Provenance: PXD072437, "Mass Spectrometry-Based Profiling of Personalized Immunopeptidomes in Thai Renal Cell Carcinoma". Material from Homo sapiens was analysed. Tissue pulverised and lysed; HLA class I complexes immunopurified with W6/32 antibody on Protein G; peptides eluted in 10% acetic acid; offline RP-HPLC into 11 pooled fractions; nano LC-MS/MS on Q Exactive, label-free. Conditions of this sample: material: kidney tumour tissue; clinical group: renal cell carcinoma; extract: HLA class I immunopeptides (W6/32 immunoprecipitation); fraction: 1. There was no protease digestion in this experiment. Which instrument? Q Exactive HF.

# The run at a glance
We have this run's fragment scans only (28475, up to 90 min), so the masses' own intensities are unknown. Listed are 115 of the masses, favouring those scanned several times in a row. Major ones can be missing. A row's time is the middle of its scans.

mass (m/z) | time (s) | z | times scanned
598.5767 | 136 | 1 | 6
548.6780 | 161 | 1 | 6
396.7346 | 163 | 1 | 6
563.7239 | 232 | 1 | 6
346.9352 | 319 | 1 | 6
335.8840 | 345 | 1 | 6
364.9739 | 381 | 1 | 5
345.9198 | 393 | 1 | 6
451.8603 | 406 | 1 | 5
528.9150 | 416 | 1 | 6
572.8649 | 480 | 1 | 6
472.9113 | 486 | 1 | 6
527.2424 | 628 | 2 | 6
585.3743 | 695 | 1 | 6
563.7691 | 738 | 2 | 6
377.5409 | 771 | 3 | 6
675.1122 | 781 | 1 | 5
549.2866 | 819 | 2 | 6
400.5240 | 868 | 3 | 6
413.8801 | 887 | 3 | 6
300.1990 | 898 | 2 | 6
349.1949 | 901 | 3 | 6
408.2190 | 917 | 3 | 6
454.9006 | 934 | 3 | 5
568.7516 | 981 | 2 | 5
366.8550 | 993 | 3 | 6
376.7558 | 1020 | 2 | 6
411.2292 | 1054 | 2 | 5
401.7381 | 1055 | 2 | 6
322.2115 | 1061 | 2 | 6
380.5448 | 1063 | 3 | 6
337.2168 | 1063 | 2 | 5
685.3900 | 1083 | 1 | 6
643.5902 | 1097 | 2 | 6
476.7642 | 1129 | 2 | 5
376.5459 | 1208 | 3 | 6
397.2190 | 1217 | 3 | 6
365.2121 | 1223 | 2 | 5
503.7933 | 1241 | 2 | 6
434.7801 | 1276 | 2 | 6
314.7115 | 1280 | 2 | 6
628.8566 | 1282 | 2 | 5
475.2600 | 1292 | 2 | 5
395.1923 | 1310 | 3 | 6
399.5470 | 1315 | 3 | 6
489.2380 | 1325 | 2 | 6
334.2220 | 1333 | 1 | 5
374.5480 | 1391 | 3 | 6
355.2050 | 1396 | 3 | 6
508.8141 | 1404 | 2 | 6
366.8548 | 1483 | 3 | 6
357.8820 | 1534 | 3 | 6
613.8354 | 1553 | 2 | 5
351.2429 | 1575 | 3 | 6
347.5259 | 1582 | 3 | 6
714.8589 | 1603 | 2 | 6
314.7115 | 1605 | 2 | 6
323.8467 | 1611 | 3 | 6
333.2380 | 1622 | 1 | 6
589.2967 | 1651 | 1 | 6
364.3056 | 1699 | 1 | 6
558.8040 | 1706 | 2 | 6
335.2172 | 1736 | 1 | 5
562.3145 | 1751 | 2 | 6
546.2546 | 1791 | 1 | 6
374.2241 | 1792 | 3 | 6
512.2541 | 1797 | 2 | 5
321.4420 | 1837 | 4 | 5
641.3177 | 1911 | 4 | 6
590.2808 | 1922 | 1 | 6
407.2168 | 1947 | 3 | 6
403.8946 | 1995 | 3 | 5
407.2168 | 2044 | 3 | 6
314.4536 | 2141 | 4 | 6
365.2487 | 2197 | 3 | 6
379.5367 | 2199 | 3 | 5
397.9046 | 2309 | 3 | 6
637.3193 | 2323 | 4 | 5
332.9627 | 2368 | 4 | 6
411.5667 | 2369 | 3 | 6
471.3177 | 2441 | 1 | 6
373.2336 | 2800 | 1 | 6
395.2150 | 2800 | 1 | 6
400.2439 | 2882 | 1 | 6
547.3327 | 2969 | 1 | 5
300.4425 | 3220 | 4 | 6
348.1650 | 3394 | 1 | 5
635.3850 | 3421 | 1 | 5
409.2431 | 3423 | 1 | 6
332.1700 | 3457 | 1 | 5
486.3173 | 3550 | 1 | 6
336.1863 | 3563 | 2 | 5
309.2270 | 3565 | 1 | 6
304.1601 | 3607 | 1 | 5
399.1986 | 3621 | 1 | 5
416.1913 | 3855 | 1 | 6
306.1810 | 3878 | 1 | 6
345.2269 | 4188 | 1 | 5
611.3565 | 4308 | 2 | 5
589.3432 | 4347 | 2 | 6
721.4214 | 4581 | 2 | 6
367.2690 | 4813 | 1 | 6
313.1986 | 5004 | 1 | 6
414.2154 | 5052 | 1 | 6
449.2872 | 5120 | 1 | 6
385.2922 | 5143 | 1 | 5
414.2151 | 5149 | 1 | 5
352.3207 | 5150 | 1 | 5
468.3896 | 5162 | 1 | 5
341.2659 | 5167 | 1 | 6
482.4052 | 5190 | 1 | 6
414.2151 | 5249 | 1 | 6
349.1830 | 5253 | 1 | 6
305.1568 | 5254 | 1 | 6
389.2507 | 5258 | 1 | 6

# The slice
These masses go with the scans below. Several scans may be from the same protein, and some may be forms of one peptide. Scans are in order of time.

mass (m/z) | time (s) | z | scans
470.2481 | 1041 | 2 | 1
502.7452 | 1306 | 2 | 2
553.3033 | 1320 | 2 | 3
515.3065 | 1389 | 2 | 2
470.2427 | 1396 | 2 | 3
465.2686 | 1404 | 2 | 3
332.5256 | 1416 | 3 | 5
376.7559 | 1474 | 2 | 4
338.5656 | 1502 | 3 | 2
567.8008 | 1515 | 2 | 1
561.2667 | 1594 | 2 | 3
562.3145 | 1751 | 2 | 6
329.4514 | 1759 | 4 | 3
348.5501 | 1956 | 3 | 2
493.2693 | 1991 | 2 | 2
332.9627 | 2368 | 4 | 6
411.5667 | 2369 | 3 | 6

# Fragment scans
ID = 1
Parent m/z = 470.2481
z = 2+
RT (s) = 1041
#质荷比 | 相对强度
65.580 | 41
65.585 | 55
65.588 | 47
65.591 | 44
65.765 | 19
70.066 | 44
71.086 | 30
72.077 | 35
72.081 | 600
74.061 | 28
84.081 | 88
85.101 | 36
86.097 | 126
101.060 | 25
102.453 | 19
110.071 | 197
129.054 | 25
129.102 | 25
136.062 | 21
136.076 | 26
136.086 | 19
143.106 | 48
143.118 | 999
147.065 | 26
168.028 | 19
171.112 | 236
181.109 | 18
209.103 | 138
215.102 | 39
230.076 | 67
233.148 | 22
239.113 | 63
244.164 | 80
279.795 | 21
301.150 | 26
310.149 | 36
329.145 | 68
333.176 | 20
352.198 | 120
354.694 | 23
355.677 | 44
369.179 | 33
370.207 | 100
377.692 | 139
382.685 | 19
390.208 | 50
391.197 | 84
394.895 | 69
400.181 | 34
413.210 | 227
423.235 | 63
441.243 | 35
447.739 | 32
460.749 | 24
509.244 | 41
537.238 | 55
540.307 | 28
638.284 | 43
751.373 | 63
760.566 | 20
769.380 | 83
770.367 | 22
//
What it could be: {"AVDNVAHTI": "confident"}
Peak annotations:
| m/z | ion |
|---|---|
| 233.15 | y2 |
| 370.21 | y3 |
| 441.24 | y4 |
| 540.31 | y5 |
| 769.38 | y7 |
| 171.11 | b2 |
| 400.18 | b4 |
| 352.20 | y3-18 |
| 423.24 | y4-18 |
| 751.37 | y7-18 |
| 143.12 | a2 |
| 181.11 | internal AH-28 |
| 209.10 | internal AH |
| 215.10 | internal VD |
| 230.08 | internal DN |
| 239.11 | internal HT |
| 310.15 | internal AHT |
| 329.15 | internal VDN |
| 72.08 | immonium V |
| 74.06 | immonium T |
| 86.10 | immonium L/I |
| 110.07 | immonium H |

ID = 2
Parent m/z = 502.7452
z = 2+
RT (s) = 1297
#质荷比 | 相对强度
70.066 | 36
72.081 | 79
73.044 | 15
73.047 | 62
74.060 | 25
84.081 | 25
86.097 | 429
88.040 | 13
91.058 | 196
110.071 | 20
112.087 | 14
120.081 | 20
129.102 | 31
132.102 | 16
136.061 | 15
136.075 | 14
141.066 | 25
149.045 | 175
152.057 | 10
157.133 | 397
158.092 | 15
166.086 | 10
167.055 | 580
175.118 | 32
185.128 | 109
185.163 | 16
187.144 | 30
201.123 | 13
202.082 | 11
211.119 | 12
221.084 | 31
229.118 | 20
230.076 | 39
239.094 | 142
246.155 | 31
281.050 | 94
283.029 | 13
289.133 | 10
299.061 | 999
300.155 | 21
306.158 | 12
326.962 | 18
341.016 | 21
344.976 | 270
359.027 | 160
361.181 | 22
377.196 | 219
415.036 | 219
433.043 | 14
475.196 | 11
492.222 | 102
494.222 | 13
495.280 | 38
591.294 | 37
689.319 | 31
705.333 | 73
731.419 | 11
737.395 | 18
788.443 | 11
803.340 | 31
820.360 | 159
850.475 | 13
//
What it could be: {"ALDNVDARM": "confident"}
Peak annotations:
| m/z | ion |
|---|---|
| 306.16 | y2 |
| 377.20 | y3 |
| 492.22 | y4 |
| 591.29 | y5 |
| 705.33 | y6 |
| 820.36 | y7 |
| 185.13 | b2 |
| 300.16 | b3 |
| 289.13 | y2-17 |
| 475.20 | y4-17 |
| 803.34 | y7-17 |
| 157.13 | a2 |
| 72.08 | immonium V |
| 86.10 | immonium L/I |
| 88.04 | immonium D |
| 112.09 | immonium R-17 |

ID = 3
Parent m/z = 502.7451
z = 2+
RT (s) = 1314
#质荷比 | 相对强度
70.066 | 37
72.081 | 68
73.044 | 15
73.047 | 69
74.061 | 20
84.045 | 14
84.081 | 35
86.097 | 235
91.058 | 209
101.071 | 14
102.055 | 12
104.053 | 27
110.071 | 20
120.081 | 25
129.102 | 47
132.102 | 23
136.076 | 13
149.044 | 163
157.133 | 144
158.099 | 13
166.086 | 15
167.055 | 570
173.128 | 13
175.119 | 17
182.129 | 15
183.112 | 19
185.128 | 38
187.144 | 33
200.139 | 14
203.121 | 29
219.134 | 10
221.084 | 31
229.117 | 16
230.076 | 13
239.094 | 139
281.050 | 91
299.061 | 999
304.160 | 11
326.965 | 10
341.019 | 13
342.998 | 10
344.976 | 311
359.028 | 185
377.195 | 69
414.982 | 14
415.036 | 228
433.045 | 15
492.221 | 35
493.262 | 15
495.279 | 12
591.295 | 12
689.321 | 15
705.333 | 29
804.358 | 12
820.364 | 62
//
Same precursor as scan 2 and at about the same time. Recurring here: that scan's b2, y3, y4, y5, y6 and y7.
What it could be: {"ALDNVDARM": "confident"}
Peak annotations:
| m/z | ion |
|---|---|
| 377.20 | y3 |
| 492.22 | y4 |
| 591.30 | y5 |
| 705.33 | y6 |
| 820.36 | y7 |
| 185.13 | b2 |
| 157.13 | a2 |
| 72.08 | immonium V |
| 86.10 | immonium L/I |
| 104.05 | immonium M |

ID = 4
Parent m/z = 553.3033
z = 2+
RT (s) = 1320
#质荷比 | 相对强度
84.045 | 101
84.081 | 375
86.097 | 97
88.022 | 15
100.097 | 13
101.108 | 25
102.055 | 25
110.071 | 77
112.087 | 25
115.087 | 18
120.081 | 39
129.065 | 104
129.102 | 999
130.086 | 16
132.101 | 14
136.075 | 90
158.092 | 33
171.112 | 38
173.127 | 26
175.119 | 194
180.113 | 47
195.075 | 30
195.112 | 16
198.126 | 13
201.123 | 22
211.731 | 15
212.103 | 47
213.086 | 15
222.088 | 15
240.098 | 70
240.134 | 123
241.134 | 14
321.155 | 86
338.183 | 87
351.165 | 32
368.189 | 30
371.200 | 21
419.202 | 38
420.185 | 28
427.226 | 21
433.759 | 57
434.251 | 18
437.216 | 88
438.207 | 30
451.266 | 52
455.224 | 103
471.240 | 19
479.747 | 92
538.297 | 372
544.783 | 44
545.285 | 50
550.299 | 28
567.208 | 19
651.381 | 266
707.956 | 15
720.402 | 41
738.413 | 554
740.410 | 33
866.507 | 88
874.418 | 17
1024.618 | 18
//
What it could be: {"(-17.03)-QQKSISLYR": "confident"}
Peak annotations:
| m/z | ion |
|---|---|
| 175.12 | y1 |
| 338.18 | y2 |
| 451.27 | y3 |
| 538.30 | y4 |
| 651.38 | y5 |
| 738.41 | y6 |
| 866.51 | y7 |
| 433.76 | y7(2+) |
| 240.10 | b2 |
| 368.19 | b3 |
| 455.22 | b4 |
| 158.09 | y1-17 |
| 321.16 | y2-17 |
| 720.40 | y6-18 |
| 222.09 | b2-18 |
| 351.17 | b3-17 |
| 437.22 | b4-18 |
| 550.30 | b5-18 |
| 84.05 | a1 |
| 212.10 | a2 |
| 427.23 | a4 |
| 173.13 | internal SI-28 |
| 201.12 | internal SI |
| 84.08 | immonium K-17 |
| 86.10 | immonium L/I |
| 101.11 | immonium K |
| 112.09 | immonium R-17 |
| 136.08 | immonium Y |

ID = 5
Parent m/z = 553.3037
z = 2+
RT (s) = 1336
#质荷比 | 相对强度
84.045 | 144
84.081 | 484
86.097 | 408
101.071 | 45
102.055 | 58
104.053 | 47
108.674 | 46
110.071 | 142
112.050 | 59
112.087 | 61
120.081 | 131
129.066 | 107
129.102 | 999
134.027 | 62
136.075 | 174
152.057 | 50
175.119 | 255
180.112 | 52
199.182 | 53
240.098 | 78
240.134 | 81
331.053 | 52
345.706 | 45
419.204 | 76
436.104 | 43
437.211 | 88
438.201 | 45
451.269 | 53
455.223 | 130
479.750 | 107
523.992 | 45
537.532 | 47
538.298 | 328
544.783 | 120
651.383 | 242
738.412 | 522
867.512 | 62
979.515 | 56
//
The same precursor as scan 4 and at about the same time. Recurring here: that scan's b2, b4, y1, y3, y4, y5 and y6.
What it could be: {"(-17.03)-QQKSISLYR": "confident"}
Peak annotations:
| m/z | ion |
|---|---|
| 175.12 | y1 |
| 451.27 | y3 |
| 538.30 | y4 |
| 651.38 | y5 |
| 738.41 | y6 |
| 240.10 | b2 |
| 455.22 | b4 |
| 437.21 | b4-18 |
| 438.20 | b4-17 |
| 84.05 | a1 |
| 84.08 | immonium K-17 |
| 86.10 | immonium L/I |
| 101.07 | immonium Q |
| 112.09 | immonium R-17 |
| 136.08 | immonium Y |

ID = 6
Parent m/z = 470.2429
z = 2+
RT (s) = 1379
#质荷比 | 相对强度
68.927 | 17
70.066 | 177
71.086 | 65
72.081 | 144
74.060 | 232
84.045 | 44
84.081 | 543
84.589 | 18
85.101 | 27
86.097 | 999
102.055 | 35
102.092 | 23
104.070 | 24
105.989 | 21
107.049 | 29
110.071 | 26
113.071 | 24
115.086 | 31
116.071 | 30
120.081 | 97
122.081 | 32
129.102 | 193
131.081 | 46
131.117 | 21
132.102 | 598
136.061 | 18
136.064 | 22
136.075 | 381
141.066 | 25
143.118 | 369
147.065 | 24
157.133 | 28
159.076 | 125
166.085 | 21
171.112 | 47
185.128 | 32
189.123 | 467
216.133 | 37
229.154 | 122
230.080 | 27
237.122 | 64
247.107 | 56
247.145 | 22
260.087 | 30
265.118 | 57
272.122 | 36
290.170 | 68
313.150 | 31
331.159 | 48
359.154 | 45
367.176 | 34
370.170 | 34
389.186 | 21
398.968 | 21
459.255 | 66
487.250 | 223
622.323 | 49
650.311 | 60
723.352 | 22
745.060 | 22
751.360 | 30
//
What it could be: {"KSDGVYTGL": "confident"}
Peak annotations:
| m/z | ion |
|---|---|
| 132.10 | y1 |
| 189.12 | y2 |
| 290.17 | y3 |
| 216.13 | b2 |
| 331.16 | b3 |
| 487.25 | b5 |
| 650.31 | b6 |
| 751.36 | b7 |
| 171.11 | y2-18 |
| 313.15 | b3-18 |
| 370.17 | b4-18 |
| 367.18 | b7-18(2+) |
| 459.26 | a5 |
| 131.08 | internal TG-28 |
| 141.07 | internal TG-18 |
| 159.08 | internal TG |
| 237.12 | internal YT-28 |
| 247.11 | internal YT-18 |
| 260.09 | internal SDG |
| 265.12 | internal YT |
| 272.12 | internal DGV |
| 359.15 | internal SDGV |
| 72.08 | immonium V |
| 74.06 | immonium T |
| 84.08 | immonium K-17 |
| 86.10 | immonium L/I |
| 136.08 | immonium Y |

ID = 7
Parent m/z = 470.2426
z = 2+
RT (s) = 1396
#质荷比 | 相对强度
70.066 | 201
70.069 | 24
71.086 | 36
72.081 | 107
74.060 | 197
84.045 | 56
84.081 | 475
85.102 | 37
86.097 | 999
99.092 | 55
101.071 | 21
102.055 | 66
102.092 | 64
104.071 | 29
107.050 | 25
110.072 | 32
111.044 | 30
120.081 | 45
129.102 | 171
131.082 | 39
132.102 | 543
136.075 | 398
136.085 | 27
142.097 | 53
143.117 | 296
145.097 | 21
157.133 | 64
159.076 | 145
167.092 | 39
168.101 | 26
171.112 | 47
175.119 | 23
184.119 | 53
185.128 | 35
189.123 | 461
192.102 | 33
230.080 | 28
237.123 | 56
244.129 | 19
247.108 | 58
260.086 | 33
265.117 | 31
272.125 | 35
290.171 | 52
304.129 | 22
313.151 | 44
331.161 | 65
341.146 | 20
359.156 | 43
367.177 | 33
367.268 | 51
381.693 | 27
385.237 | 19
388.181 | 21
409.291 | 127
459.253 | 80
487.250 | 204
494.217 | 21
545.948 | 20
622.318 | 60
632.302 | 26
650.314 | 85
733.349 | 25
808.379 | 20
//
Same precursor as scan 6 and at about the same time. Recurring here: scan 6's b3, b5, b6, y1, y2 and y3.
What it could be: {"KSDGVYTGL": "confident"}
Peak annotations:
| m/z | ion |
|---|---|
| 132.10 | y1 |
| 189.12 | y2 |
| 290.17 | y3 |
| 331.16 | b3 |
| 388.18 | b4 |
| 487.25 | b5 |
| 244.13 | b5(2+) |
| 650.31 | b6 |
| 808.38 | b8 |
| 171.11 | y2-18 |
| 313.15 | b3-18 |
| 632.30 | b6-18 |
| 733.35 | b7-18 |
| 367.18 | b7-18(2+) |
| 459.25 | a5 |
| 622.32 | a6 |
| 131.08 | internal TG-28 |
| 159.08 | internal TG |
| 237.12 | internal YT-28 |
| 247.11 | internal YT-18 |
| 260.09 | internal SDG |
| 265.12 | internal YT |
| 272.13 | internal DGV |
| 359.16 | internal SDGV |
| 72.08 | immonium V |
| 74.06 | immonium T |
| 84.08 | immonium K-17 |
| 86.10 | immonium L/I |
| 136.08 | immonium Y |

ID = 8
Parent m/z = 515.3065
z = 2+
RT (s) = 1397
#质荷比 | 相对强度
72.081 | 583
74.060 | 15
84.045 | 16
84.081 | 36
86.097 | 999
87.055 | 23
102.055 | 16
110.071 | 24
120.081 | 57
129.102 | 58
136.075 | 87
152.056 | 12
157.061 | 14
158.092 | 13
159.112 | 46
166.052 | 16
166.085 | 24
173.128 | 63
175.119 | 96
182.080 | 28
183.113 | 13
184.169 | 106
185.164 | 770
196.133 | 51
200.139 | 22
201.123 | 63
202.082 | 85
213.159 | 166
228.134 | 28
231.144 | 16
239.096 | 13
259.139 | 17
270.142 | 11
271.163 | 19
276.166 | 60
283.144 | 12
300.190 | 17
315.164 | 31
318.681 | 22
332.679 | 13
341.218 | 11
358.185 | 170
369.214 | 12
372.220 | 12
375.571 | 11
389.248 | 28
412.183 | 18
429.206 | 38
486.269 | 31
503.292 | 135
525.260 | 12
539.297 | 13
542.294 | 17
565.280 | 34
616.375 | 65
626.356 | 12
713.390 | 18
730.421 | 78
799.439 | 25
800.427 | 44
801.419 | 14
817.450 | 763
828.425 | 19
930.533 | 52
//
What it could be: {"VISNINITR": "confident"}
Peak annotations:
| m/z | ion |
|---|---|
| 175.12 | y1 |
| 276.17 | y2 |
| 389.25 | y3 |
| 503.29 | y4 |
| 616.38 | y5 |
| 730.42 | y6 |
| 817.45 | y7 |
| 930.53 | y8 |
| 213.16 | b2 |
| 300.19 | b3 |
| 158.09 | y1-17 |
| 259.14 | y2-17 |
| 372.22 | y3-17 |
| 486.27 | y4-17 |
| 713.39 | y6-17 |
| 799.44 | y7-18 |
| 800.43 | y7-17 |
| 185.16 | a2 |
| 173.13 | internal IS-28 |
| 183.11 | internal IS-18 |
| 200.14 | internal NI-28 |
| 201.12 | internal IS |
| 202.08 | internal SN |
| 228.13 | internal NI |
| 315.16 | internal ISN |
| 341.22 | internal INI |
| 429.21 | internal SNIN |
| 72.08 | immonium V |
| 74.06 | immonium T |
| 86.10 | immonium L/I |
| 87.06 | immonium N |

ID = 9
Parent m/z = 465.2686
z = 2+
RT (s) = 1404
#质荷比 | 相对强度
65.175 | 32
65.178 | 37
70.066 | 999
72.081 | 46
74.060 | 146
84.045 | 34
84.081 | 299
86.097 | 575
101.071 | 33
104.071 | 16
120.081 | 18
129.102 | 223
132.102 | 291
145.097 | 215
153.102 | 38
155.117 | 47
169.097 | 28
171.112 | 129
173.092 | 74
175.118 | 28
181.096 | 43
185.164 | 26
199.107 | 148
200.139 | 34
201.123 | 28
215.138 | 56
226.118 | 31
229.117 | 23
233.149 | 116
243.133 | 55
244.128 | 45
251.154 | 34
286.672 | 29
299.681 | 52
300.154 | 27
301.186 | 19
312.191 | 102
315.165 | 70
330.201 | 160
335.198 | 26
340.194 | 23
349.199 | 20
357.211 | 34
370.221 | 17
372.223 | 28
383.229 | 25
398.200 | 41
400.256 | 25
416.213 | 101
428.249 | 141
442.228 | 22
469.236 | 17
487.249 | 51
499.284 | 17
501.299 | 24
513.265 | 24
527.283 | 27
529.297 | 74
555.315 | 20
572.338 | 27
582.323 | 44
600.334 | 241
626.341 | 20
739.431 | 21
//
What it could be: {"TAKDIAPTL": "confident"}
Peak annotations:
| m/z | ion |
|---|---|
| 132.10 | y1 |
| 233.15 | y2 |
| 330.20 | y3 |
| 173.09 | b2 |
| 301.19 | b3 |
| 416.21 | b4 |
| 529.30 | b5 |
| 600.33 | b6 |
| 349.20 | b7(2+) |
| 215.14 | y2-18 |
| 312.19 | y3-18 |
| 383.23 | y4-18 |
| 739.43 | y7-18 |
| 370.22 | y7-18(2+) |
| 398.20 | b4-18 |
| 582.32 | b6-18 |
| 340.19 | b7-18(2+) |
| 74.06 | a1 |
| 145.10 | a2 |
| 501.30 | a5 |
| 572.34 | a6 |
| 169.10 | internal AP |
| 171.11 | internal PT-28 |
| 181.10 | internal PT-18 |
| 199.11 | internal PT |
| 200.14 | internal AK |
| 201.12 | internal DI-28 |
| 229.12 | internal DI |
| 244.13 | internal KD |
| 300.15 | internal DIA |
| 315.17 | internal AKD |
| 357.21 | internal KDI |
| 428.25 | internal AKDI |
| 70.07 | immonium P |
| 84.08 | immonium K-17 |
| 86.10 | immonium L/I |

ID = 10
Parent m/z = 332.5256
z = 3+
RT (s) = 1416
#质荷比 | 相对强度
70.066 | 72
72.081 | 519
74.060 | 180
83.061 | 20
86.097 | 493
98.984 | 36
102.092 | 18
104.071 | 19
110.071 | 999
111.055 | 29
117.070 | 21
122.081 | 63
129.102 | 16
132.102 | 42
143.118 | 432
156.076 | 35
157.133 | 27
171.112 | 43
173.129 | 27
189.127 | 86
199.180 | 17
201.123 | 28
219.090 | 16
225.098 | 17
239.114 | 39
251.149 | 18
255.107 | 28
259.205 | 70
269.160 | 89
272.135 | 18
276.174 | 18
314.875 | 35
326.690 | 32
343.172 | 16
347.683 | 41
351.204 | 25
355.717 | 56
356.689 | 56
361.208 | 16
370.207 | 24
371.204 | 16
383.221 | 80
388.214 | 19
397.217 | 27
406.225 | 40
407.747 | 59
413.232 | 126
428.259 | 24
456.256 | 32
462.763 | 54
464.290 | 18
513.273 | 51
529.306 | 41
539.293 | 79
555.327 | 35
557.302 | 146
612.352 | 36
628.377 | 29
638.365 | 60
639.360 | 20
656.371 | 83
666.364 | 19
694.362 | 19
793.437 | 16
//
What it could be: {"AVDRAITHL": "probable", "AVERAVTHL": "unlikely"}
Peak annotations, taking the likeliest candidate:
| m/z | ion |
|---|---|
| 132.10 | y1 |
| 269.16 | y2 |
| 370.21 | y3 |
| 355.72 | y6(2+) |
| 413.23 | y7(2+) |
| 462.76 | y8(2+) |
| 171.11 | b2 |
| 513.27 | b5 |
| 251.15 | y2-18 |
| 143.12 | a2 |
| 239.11 | internal TH |
| 272.14 | internal DR |
| 343.17 | internal DRA |
| 371.20 | internal VDR |
| 456.26 | internal DRAI |
| 72.08 | immonium V |
| 74.06 | immonium T |
| 86.10 | immonium L/I |
| 110.07 | immonium H |

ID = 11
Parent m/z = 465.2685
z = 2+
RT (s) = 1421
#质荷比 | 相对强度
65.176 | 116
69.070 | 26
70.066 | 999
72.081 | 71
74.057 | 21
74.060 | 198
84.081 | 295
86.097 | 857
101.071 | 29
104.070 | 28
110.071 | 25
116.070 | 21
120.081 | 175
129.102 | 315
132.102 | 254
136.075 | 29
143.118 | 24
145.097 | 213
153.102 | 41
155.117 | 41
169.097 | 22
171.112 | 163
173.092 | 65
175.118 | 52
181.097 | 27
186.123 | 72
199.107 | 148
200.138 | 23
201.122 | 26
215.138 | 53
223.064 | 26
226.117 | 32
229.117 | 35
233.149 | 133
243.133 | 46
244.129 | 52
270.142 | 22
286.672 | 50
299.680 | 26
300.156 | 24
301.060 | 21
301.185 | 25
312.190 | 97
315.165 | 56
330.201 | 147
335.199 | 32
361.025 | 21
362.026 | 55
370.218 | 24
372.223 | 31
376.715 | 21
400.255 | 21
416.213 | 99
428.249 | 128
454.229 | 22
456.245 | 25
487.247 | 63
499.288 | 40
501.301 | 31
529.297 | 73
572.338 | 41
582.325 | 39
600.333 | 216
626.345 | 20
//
The same precursor as scan 9 and at about the same time. Recurring here: scan 9's b2, b3, b4, b5, b6, y1, y2 and y3.
What it could be: {"TAKDIAPTL": "confident"}
Peak annotations:
| m/z | ion |
|---|---|
| 132.10 | y1 |
| 233.15 | y2 |
| 330.20 | y3 |
| 173.09 | b2 |
| 301.19 | b3 |
| 416.21 | b4 |
| 529.30 | b5 |
| 600.33 | b6 |
| 215.14 | y2-18 |
| 312.19 | y3-18 |
| 370.22 | y7-18(2+) |
| 582.33 | b6-18 |
| 74.06 | a1 |
| 145.10 | a2 |
| 501.30 | a5 |
| 572.34 | a6 |
| 169.10 | internal AP |
| 171.11 | internal PT-28 |
| 181.10 | internal PT-18 |
| 199.11 | internal PT |
| 200.14 | internal AK |
| 201.12 | internal DI-28 |
| 229.12 | internal DI |
| 244.13 | internal KD |
| 270.14 | internal APT |
| 300.16 | internal DIA |
| 315.17 | internal AKD |
| 428.25 | internal AKDI |
| 70.07 | immonium P |
| 84.08 | immonium K-17 |
| 86.10 | immonium L/I |

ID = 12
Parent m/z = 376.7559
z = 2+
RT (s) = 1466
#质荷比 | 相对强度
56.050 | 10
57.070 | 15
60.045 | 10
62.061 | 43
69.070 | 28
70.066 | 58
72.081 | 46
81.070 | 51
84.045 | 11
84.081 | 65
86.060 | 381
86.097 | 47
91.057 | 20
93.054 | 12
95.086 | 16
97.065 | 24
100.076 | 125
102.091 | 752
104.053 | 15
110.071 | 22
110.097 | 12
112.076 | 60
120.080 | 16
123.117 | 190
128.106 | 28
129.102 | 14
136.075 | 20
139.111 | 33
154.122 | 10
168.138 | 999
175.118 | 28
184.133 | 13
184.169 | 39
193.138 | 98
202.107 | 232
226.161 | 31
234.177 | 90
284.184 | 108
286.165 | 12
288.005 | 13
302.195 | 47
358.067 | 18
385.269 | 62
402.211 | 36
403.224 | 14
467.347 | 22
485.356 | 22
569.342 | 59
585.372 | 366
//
What it could be: no confident match

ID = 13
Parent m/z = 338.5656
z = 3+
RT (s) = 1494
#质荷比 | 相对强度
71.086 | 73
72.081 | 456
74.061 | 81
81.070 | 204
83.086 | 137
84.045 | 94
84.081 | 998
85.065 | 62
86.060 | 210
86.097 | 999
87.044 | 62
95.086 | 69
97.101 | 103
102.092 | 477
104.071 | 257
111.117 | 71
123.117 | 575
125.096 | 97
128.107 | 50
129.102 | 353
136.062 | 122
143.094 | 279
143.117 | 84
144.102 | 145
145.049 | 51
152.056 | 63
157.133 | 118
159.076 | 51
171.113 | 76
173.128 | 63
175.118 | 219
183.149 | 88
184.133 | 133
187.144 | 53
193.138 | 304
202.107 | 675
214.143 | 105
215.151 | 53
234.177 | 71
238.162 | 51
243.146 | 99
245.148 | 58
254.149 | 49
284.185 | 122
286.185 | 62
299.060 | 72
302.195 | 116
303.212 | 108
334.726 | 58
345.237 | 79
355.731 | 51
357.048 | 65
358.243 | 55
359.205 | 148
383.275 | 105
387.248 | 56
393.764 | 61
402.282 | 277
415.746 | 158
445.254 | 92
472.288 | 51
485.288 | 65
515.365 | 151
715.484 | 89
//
What it could be: {"KVASLLVKR": "confident"}
Peak annotations:
| m/z | ion |
|---|---|
| 175.12 | y1 |
| 303.21 | y2 |
| 402.28 | y3 |
| 515.37 | y4 |
| 715.48 | y6 |
| 358.24 | y6(2+) |
| 393.76 | y7(2+) |
| 286.19 | y2-17 |
| 72.08 | immonium V |
| 84.08 | immonium K-17 |
| 86.10 | immonium L/I |

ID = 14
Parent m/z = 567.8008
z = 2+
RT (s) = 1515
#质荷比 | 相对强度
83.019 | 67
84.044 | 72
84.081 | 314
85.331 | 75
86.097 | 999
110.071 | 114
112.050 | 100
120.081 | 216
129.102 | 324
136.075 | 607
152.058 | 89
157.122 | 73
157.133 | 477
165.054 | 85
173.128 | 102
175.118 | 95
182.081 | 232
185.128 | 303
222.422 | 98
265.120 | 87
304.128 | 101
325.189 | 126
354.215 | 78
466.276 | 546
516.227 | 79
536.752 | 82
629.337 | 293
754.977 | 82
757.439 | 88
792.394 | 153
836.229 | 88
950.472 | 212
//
What it could be: {"ALGTYYPPPR": "confident"}
Peak annotations:
| m/z | ion |
|---|---|
| 175.12 | y1 |
| 466.28 | y4 |
| 629.34 | y5 |
| 792.39 | y6 |
| 950.47 | y8 |
| 185.13 | b2 |
| 325.19 | b4-18 |
| 157.13 | a2 |
| 86.10 | immonium L/I |
| 136.08 | immonium Y |

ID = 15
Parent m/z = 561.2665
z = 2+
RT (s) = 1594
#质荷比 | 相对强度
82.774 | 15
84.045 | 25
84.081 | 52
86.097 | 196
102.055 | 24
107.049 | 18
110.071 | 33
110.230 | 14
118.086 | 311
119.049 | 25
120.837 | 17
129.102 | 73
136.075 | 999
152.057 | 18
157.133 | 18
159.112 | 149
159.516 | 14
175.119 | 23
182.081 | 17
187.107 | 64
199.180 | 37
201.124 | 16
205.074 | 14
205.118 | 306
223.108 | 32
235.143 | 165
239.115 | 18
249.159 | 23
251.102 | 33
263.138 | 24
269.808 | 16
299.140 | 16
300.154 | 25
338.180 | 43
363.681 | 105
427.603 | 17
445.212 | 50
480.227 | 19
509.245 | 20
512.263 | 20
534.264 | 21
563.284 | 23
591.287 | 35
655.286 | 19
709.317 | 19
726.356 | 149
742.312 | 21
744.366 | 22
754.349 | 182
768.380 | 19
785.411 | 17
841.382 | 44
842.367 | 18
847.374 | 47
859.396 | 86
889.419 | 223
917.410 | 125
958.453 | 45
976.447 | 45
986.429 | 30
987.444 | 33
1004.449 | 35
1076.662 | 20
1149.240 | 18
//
What it could be: {"YVDRGYYSV": "confident"}
Peak annotations:
| m/z | ion |
|---|---|
| 118.09 | y1 |
| 205.12 | y2 |
| 744.37 | y6 |
| 859.40 | y7 |
| 958.45 | y8 |
| 263.14 | b2 |
| 534.26 | b4 |
| 591.29 | b5 |
| 754.35 | b6 |
| 917.41 | b7 |
| 1004.45 | b8 |
| 187.11 | y2-18 |
| 726.36 | y6-18 |
| 363.68 | y6-18(2+) |
| 841.38 | y7-18 |
| 842.37 | y7-17 |
| 986.43 | b8-18 |
| 235.14 | a2 |
| 889.42 | a7 |
| 976.45 | a8 |
| 223.11 | internal YS-28 |
| 251.10 | internal YS |
| 136.08 | immonium Y |

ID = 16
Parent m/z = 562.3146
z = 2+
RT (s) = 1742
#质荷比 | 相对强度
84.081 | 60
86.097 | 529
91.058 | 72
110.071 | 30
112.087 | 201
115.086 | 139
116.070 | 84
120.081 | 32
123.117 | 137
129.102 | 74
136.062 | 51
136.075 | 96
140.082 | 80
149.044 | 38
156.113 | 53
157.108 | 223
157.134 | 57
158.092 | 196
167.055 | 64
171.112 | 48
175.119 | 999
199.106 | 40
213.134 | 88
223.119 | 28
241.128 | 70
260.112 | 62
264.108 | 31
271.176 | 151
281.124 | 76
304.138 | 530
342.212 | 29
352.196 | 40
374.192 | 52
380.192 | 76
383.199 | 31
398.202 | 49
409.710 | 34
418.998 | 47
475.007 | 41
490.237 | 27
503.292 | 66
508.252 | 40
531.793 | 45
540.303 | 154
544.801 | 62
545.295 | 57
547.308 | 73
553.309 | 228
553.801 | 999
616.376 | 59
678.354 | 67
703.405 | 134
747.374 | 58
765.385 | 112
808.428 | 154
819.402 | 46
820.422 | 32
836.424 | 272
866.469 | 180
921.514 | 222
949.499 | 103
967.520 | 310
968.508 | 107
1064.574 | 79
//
What it could be: {"RTYSLGSALR": "confident"}
Peak annotations:
| m/z | ion |
|---|---|
| 175.12 | y1 |
| 503.29 | y5 |
| 616.38 | y6 |
| 703.41 | y7 |
| 866.47 | y8 |
| 967.52 | y9 |
| 508.25 | b4 |
| 678.35 | b6 |
| 765.39 | b7 |
| 383.20 | b7(2+) |
| 836.42 | b8 |
| 949.50 | b9 |
| 157.11 | y1-18 |
| 158.09 | y1-17 |
| 271.18 | y2-17 |
| 342.21 | y3-17 |
| 241.13 | b2-17 |
| 490.24 | b4-18 |
| 747.37 | b7-18 |
| 374.19 | b7-18(2+) |
| 819.40 | b8-17 |
| 409.71 | b8-18(2+) |
| 808.43 | a8 |
| 921.51 | a9 |
| 553.31 | parent-18(2+) |
| 553.80 | parent-17(2+) |
| 171.11 | internal LG |
| 86.10 | immonium L/I |
| 112.09 | immonium R-17 |
| 136.08 | immonium Y |

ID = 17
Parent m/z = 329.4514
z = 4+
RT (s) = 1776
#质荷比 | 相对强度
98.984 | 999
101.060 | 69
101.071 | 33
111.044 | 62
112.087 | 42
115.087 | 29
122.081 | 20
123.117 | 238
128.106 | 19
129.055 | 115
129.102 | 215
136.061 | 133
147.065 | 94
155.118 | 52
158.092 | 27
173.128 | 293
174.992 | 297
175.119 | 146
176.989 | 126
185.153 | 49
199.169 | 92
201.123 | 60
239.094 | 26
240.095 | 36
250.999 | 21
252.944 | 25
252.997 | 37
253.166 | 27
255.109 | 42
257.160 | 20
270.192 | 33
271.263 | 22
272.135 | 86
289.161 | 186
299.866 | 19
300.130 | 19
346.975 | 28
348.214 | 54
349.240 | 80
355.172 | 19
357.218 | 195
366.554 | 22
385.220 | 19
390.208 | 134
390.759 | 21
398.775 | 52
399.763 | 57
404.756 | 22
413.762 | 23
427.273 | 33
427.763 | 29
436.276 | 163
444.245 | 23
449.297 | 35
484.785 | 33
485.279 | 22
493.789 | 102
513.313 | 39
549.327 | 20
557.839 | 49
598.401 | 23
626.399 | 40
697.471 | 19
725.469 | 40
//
What it could be: {"TVKDLRLVTNR": "confident"}
Peak annotations:
| m/z | ion |
|---|---|
| 175.12 | y1 |
| 289.16 | y2 |
| 390.21 | y3 |
| 436.28 | y7(2+) |
| 493.79 | y8(2+) |
| 557.84 | y9(2+) |
| 201.12 | b2 |
| 444.25 | b4 |
| 357.22 | b6(2+) |
| 413.76 | b7(2+) |
| 158.09 | y1-17 |
| 272.14 | y2-17 |
| 427.27 | y7-18(2+) |
| 427.76 | y7-17(2+) |
| 484.79 | y8-18(2+) |
| 485.28 | y8-17(2+) |
| 549.33 | y9-17(2+) |
| 348.21 | b6-18(2+) |
| 404.76 | b7-18(2+) |
| 173.13 | a2 |
| 385.22 | internal DLR |
| 513.31 | internal KDLR |
| 112.09 | immonium R-17 |

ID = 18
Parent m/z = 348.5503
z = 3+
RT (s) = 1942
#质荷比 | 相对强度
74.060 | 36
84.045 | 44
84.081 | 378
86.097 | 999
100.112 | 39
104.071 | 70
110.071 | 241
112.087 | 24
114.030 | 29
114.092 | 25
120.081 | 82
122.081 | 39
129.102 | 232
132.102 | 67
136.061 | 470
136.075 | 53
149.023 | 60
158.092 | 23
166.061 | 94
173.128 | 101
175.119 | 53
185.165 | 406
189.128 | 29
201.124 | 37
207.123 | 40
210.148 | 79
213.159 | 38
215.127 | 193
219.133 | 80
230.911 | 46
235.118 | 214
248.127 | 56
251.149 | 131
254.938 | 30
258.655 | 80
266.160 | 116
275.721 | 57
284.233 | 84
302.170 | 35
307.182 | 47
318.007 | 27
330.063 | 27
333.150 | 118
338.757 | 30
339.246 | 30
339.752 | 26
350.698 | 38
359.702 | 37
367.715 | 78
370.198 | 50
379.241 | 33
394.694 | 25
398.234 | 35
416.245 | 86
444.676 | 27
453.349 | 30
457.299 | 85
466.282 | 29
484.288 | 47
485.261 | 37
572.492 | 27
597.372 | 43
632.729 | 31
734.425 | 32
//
What it could be: {"VIPHIHKSL": "confident"}
Peak annotations:
| m/z | ion |
|---|---|
| 132.10 | y1 |
| 219.13 | y2 |
| 484.29 | y4 |
| 597.37 | y5 |
| 734.43 | y6 |
| 367.72 | y6(2+) |
| 416.25 | y7(2+) |
| 213.16 | b2 |
| 114.09 | y1-18 |
| 201.12 | y2-18 |
| 466.28 | y4-18 |
| 185.17 | a2 |
| 485.26 | internal PHIH |
| 84.08 | immonium K-17 |
| 86.10 | immonium L/I |
| 110.07 | immonium H |

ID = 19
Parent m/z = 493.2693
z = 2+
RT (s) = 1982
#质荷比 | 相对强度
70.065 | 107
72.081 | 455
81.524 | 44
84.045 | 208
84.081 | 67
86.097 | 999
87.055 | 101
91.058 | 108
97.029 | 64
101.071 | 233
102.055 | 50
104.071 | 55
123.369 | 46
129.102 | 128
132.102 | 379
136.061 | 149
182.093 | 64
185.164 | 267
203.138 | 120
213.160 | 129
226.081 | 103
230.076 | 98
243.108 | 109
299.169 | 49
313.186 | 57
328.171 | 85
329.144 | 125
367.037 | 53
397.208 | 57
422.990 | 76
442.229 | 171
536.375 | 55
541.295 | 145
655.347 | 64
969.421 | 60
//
What it could be: {"IVDNVNQAL": "probable"}
Peak annotations:
| m/z | ion |
|---|---|
| 132.10 | y1 |
| 203.14 | y2 |
| 213.16 | b2 |
| 442.23 | b4 |
| 541.30 | b5 |
| 655.35 | b6 |
| 313.19 | y3-18 |
| 185.16 | a2 |
| 230.08 | internal DN |
| 243.11 | internal NQ |
| 329.14 | internal VDN |
| 72.08 | immonium V |
| 84.05 | immonium Q-17 |
| 86.10 | immonium L/I |
| 87.06 | immonium N |
| 101.07 | immonium Q |

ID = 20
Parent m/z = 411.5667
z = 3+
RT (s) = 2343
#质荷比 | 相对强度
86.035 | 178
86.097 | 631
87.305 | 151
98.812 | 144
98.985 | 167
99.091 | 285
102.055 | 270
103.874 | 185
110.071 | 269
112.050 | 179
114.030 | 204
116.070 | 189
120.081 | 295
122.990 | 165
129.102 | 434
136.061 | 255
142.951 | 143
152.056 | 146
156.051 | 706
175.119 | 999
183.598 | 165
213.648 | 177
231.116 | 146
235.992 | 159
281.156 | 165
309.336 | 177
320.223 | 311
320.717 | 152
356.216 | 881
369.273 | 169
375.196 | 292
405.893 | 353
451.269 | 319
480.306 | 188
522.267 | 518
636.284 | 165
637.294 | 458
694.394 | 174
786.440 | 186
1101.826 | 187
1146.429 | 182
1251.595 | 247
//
What it could be: {"RLRAVDFAER": "confident"}
Peak annotations:
| m/z | ion |
|---|---|
| 175.12 | y1 |
| 375.20 | y3 |
| 522.27 | y4 |
| 637.29 | y5 |
| 213.65 | b3(2+) |
| 356.22 | b6(2+) |
| 480.31 | b4-17 |
| 694.39 | b6-17 |
| 405.89 | parent-17(3+) |
| 86.10 | immonium L/I |
| 102.06 | immonium E |
| 120.08 | immonium F |

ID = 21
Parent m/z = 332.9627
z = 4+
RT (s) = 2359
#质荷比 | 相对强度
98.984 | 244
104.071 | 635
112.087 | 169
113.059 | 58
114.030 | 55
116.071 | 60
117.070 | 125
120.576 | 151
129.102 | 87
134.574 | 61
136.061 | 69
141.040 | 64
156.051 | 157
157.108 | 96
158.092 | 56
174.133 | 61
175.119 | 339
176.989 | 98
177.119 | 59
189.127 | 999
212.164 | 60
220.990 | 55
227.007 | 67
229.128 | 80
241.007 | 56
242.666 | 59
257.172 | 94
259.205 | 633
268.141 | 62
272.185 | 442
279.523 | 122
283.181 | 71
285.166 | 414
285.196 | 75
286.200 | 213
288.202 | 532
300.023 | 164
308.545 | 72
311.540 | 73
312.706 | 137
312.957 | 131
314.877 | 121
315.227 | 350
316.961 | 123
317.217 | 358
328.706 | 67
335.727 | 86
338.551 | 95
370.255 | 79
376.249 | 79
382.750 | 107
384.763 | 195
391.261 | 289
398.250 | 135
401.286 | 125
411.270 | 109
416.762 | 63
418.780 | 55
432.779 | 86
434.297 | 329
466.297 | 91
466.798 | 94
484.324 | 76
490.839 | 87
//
What it could be: {"RQLVRKM(+15.99)ILR": "confident"}
Peak annotations:
| m/z | ion |
|---|---|
| 175.12 | y1 |
| 288.20 | y2 |
| 401.29 | y3 |
| 416.76 | y6(2+) |
| 466.30 | y7(2+) |
| 285.17 | b2 |
| 398.25 | b3 |
| 391.26 | b6(2+) |
| 157.11 | y1-18 |
| 158.09 | y1-17 |
| 484.32 | y4-64 |
| 384.76 | y6-64(2+) |
| 434.30 | y7-64(2+) |
| 268.14 | b2-17 |
| 134.57 | b2-17(2+) |
| 382.75 | b6-17(2+) |
| 257.17 | a2 |
| 370.26 | a3 |
| 316.96 | parent-64(4+) |
| 328.71 | parent-17(4+) |
| 112.09 | immonium R-17 |
| 466.80 | y7(2+) 13C |

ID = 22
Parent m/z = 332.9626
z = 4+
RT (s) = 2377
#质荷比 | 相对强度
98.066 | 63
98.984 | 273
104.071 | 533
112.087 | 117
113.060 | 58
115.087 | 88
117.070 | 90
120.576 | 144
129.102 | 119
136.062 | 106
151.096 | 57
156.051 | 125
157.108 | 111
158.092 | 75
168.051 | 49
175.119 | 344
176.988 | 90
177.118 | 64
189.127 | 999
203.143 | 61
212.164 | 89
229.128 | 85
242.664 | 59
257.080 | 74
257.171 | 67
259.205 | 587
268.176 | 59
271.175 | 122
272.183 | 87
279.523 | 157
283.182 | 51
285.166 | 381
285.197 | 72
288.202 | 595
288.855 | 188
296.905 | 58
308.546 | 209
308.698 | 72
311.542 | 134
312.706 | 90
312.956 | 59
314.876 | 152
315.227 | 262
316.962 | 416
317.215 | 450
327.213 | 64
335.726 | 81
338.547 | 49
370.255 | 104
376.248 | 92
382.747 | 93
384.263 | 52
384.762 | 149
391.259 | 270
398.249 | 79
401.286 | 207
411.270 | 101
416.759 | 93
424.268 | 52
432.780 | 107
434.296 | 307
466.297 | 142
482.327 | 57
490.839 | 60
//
Same precursor as scan 21 and at about the same time. Shared peaks include scan 21's b2, b3, b6(2+), y1, y2, y3, y6(2+) and y7(2+).
What it could be: {"RQLVRKM(+15.99)ILR": "confident"}
Peak annotations:
| m/z | ion |
|---|---|
| 175.12 | y1 |
| 288.20 | y2 |
| 401.29 | y3 |
| 416.76 | y6(2+) |
| 466.30 | y7(2+) |
| 285.17 | b2 |
| 398.25 | b3 |
| 327.21 | b5(2+) |
| 391.26 | b6(2+) |
| 157.11 | y1-18 |
| 158.09 | y1-17 |
| 271.18 | y2-17 |
| 384.26 | y3-17 |
| 384.76 | y6-64(2+) |
| 434.30 | y7-64(2+) |
| 382.75 | b6-17(2+) |
| 257.17 | a2 |
| 370.26 | a3 |
| 316.96 | parent-64(4+) |
| 112.09 | immonium R-17 |
| 317.22 | parent-64(4+) 13C |

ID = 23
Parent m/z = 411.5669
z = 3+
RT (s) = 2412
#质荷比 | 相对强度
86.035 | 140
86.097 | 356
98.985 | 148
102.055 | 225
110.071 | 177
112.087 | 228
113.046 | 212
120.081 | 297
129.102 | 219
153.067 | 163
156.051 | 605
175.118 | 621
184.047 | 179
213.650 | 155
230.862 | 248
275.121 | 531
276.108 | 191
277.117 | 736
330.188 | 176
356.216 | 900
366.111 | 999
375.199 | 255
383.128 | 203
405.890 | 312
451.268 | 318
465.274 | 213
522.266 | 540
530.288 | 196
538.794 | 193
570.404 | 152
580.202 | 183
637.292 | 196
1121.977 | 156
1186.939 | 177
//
Same precursor as scan 20. Recurring here: scan 20's b3(2+), b6(2+), y1, y3, y4 and y5.
What it could be: {"RLRAVDFAER": "confident"}
Peak annotations:
| m/z | ion |
|---|---|
| 175.12 | y1 |
| 375.20 | y3 |
| 522.27 | y4 |
| 637.29 | y5 |
| 538.79 | y9(2+) |
| 213.65 | b3(2+) |
| 356.22 | b6(2+) |
| 405.89 | parent-17(3+) |
| 86.10 | immonium L/I |
| 102.06 | immonium E |
| 112.09 | immonium R-17 |
| 120.08 | immonium F |

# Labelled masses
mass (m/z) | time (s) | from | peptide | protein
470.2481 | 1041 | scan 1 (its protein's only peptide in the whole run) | AVDNVAHTI | MR1 (rests on one peptide)
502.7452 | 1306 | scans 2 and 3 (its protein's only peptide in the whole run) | ALDNVDARM | UBA1 (rests on one peptide)
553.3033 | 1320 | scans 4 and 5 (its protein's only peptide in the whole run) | (-17.03)-QQKSISLYR | TMEM131 (rests on one peptide)
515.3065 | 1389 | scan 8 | VISNINITR | EIF2B5
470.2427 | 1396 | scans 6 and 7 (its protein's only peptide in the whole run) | KSDGVYTGL | FCER1G (rests on one peptide)
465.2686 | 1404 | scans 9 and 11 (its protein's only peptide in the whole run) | TAKDIAPTL | HP (or a close relative) (rests on one peptide)
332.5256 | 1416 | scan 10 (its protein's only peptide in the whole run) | AVDRAITHL | HNRNPL (rests on one peptide)
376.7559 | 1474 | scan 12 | unknown | -
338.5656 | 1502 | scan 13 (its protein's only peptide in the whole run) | KVASLLVKR | PRTFDC1 (or a close relative) (rests on one peptide)
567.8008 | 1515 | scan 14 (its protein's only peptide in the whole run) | ALGTYYPPPR | MOV10 (rests on one peptide)
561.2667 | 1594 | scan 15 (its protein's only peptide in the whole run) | YVDRGYYSV | PPP2CA (or a close relative) (rests on one peptide)
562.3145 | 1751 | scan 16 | RTYSLGSALR | VIM
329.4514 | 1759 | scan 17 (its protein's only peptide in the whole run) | TVKDLRLVTNR | SART3 (rests on one peptide)
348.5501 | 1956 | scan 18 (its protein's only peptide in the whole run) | VIPHIHKSL | H2AZ1 (or a close relative) (rests on one peptide)
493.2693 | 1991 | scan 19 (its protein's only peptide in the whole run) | IVDNVNQAL | MYO5A (rests on one peptide)
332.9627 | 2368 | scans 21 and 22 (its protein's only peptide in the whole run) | RQLVRKM(+15.99)ILR | TNFSF10 (rests on one peptide)
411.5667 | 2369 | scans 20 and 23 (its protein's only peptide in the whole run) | RLRAVDFAER | RPL8 (rests on one peptide)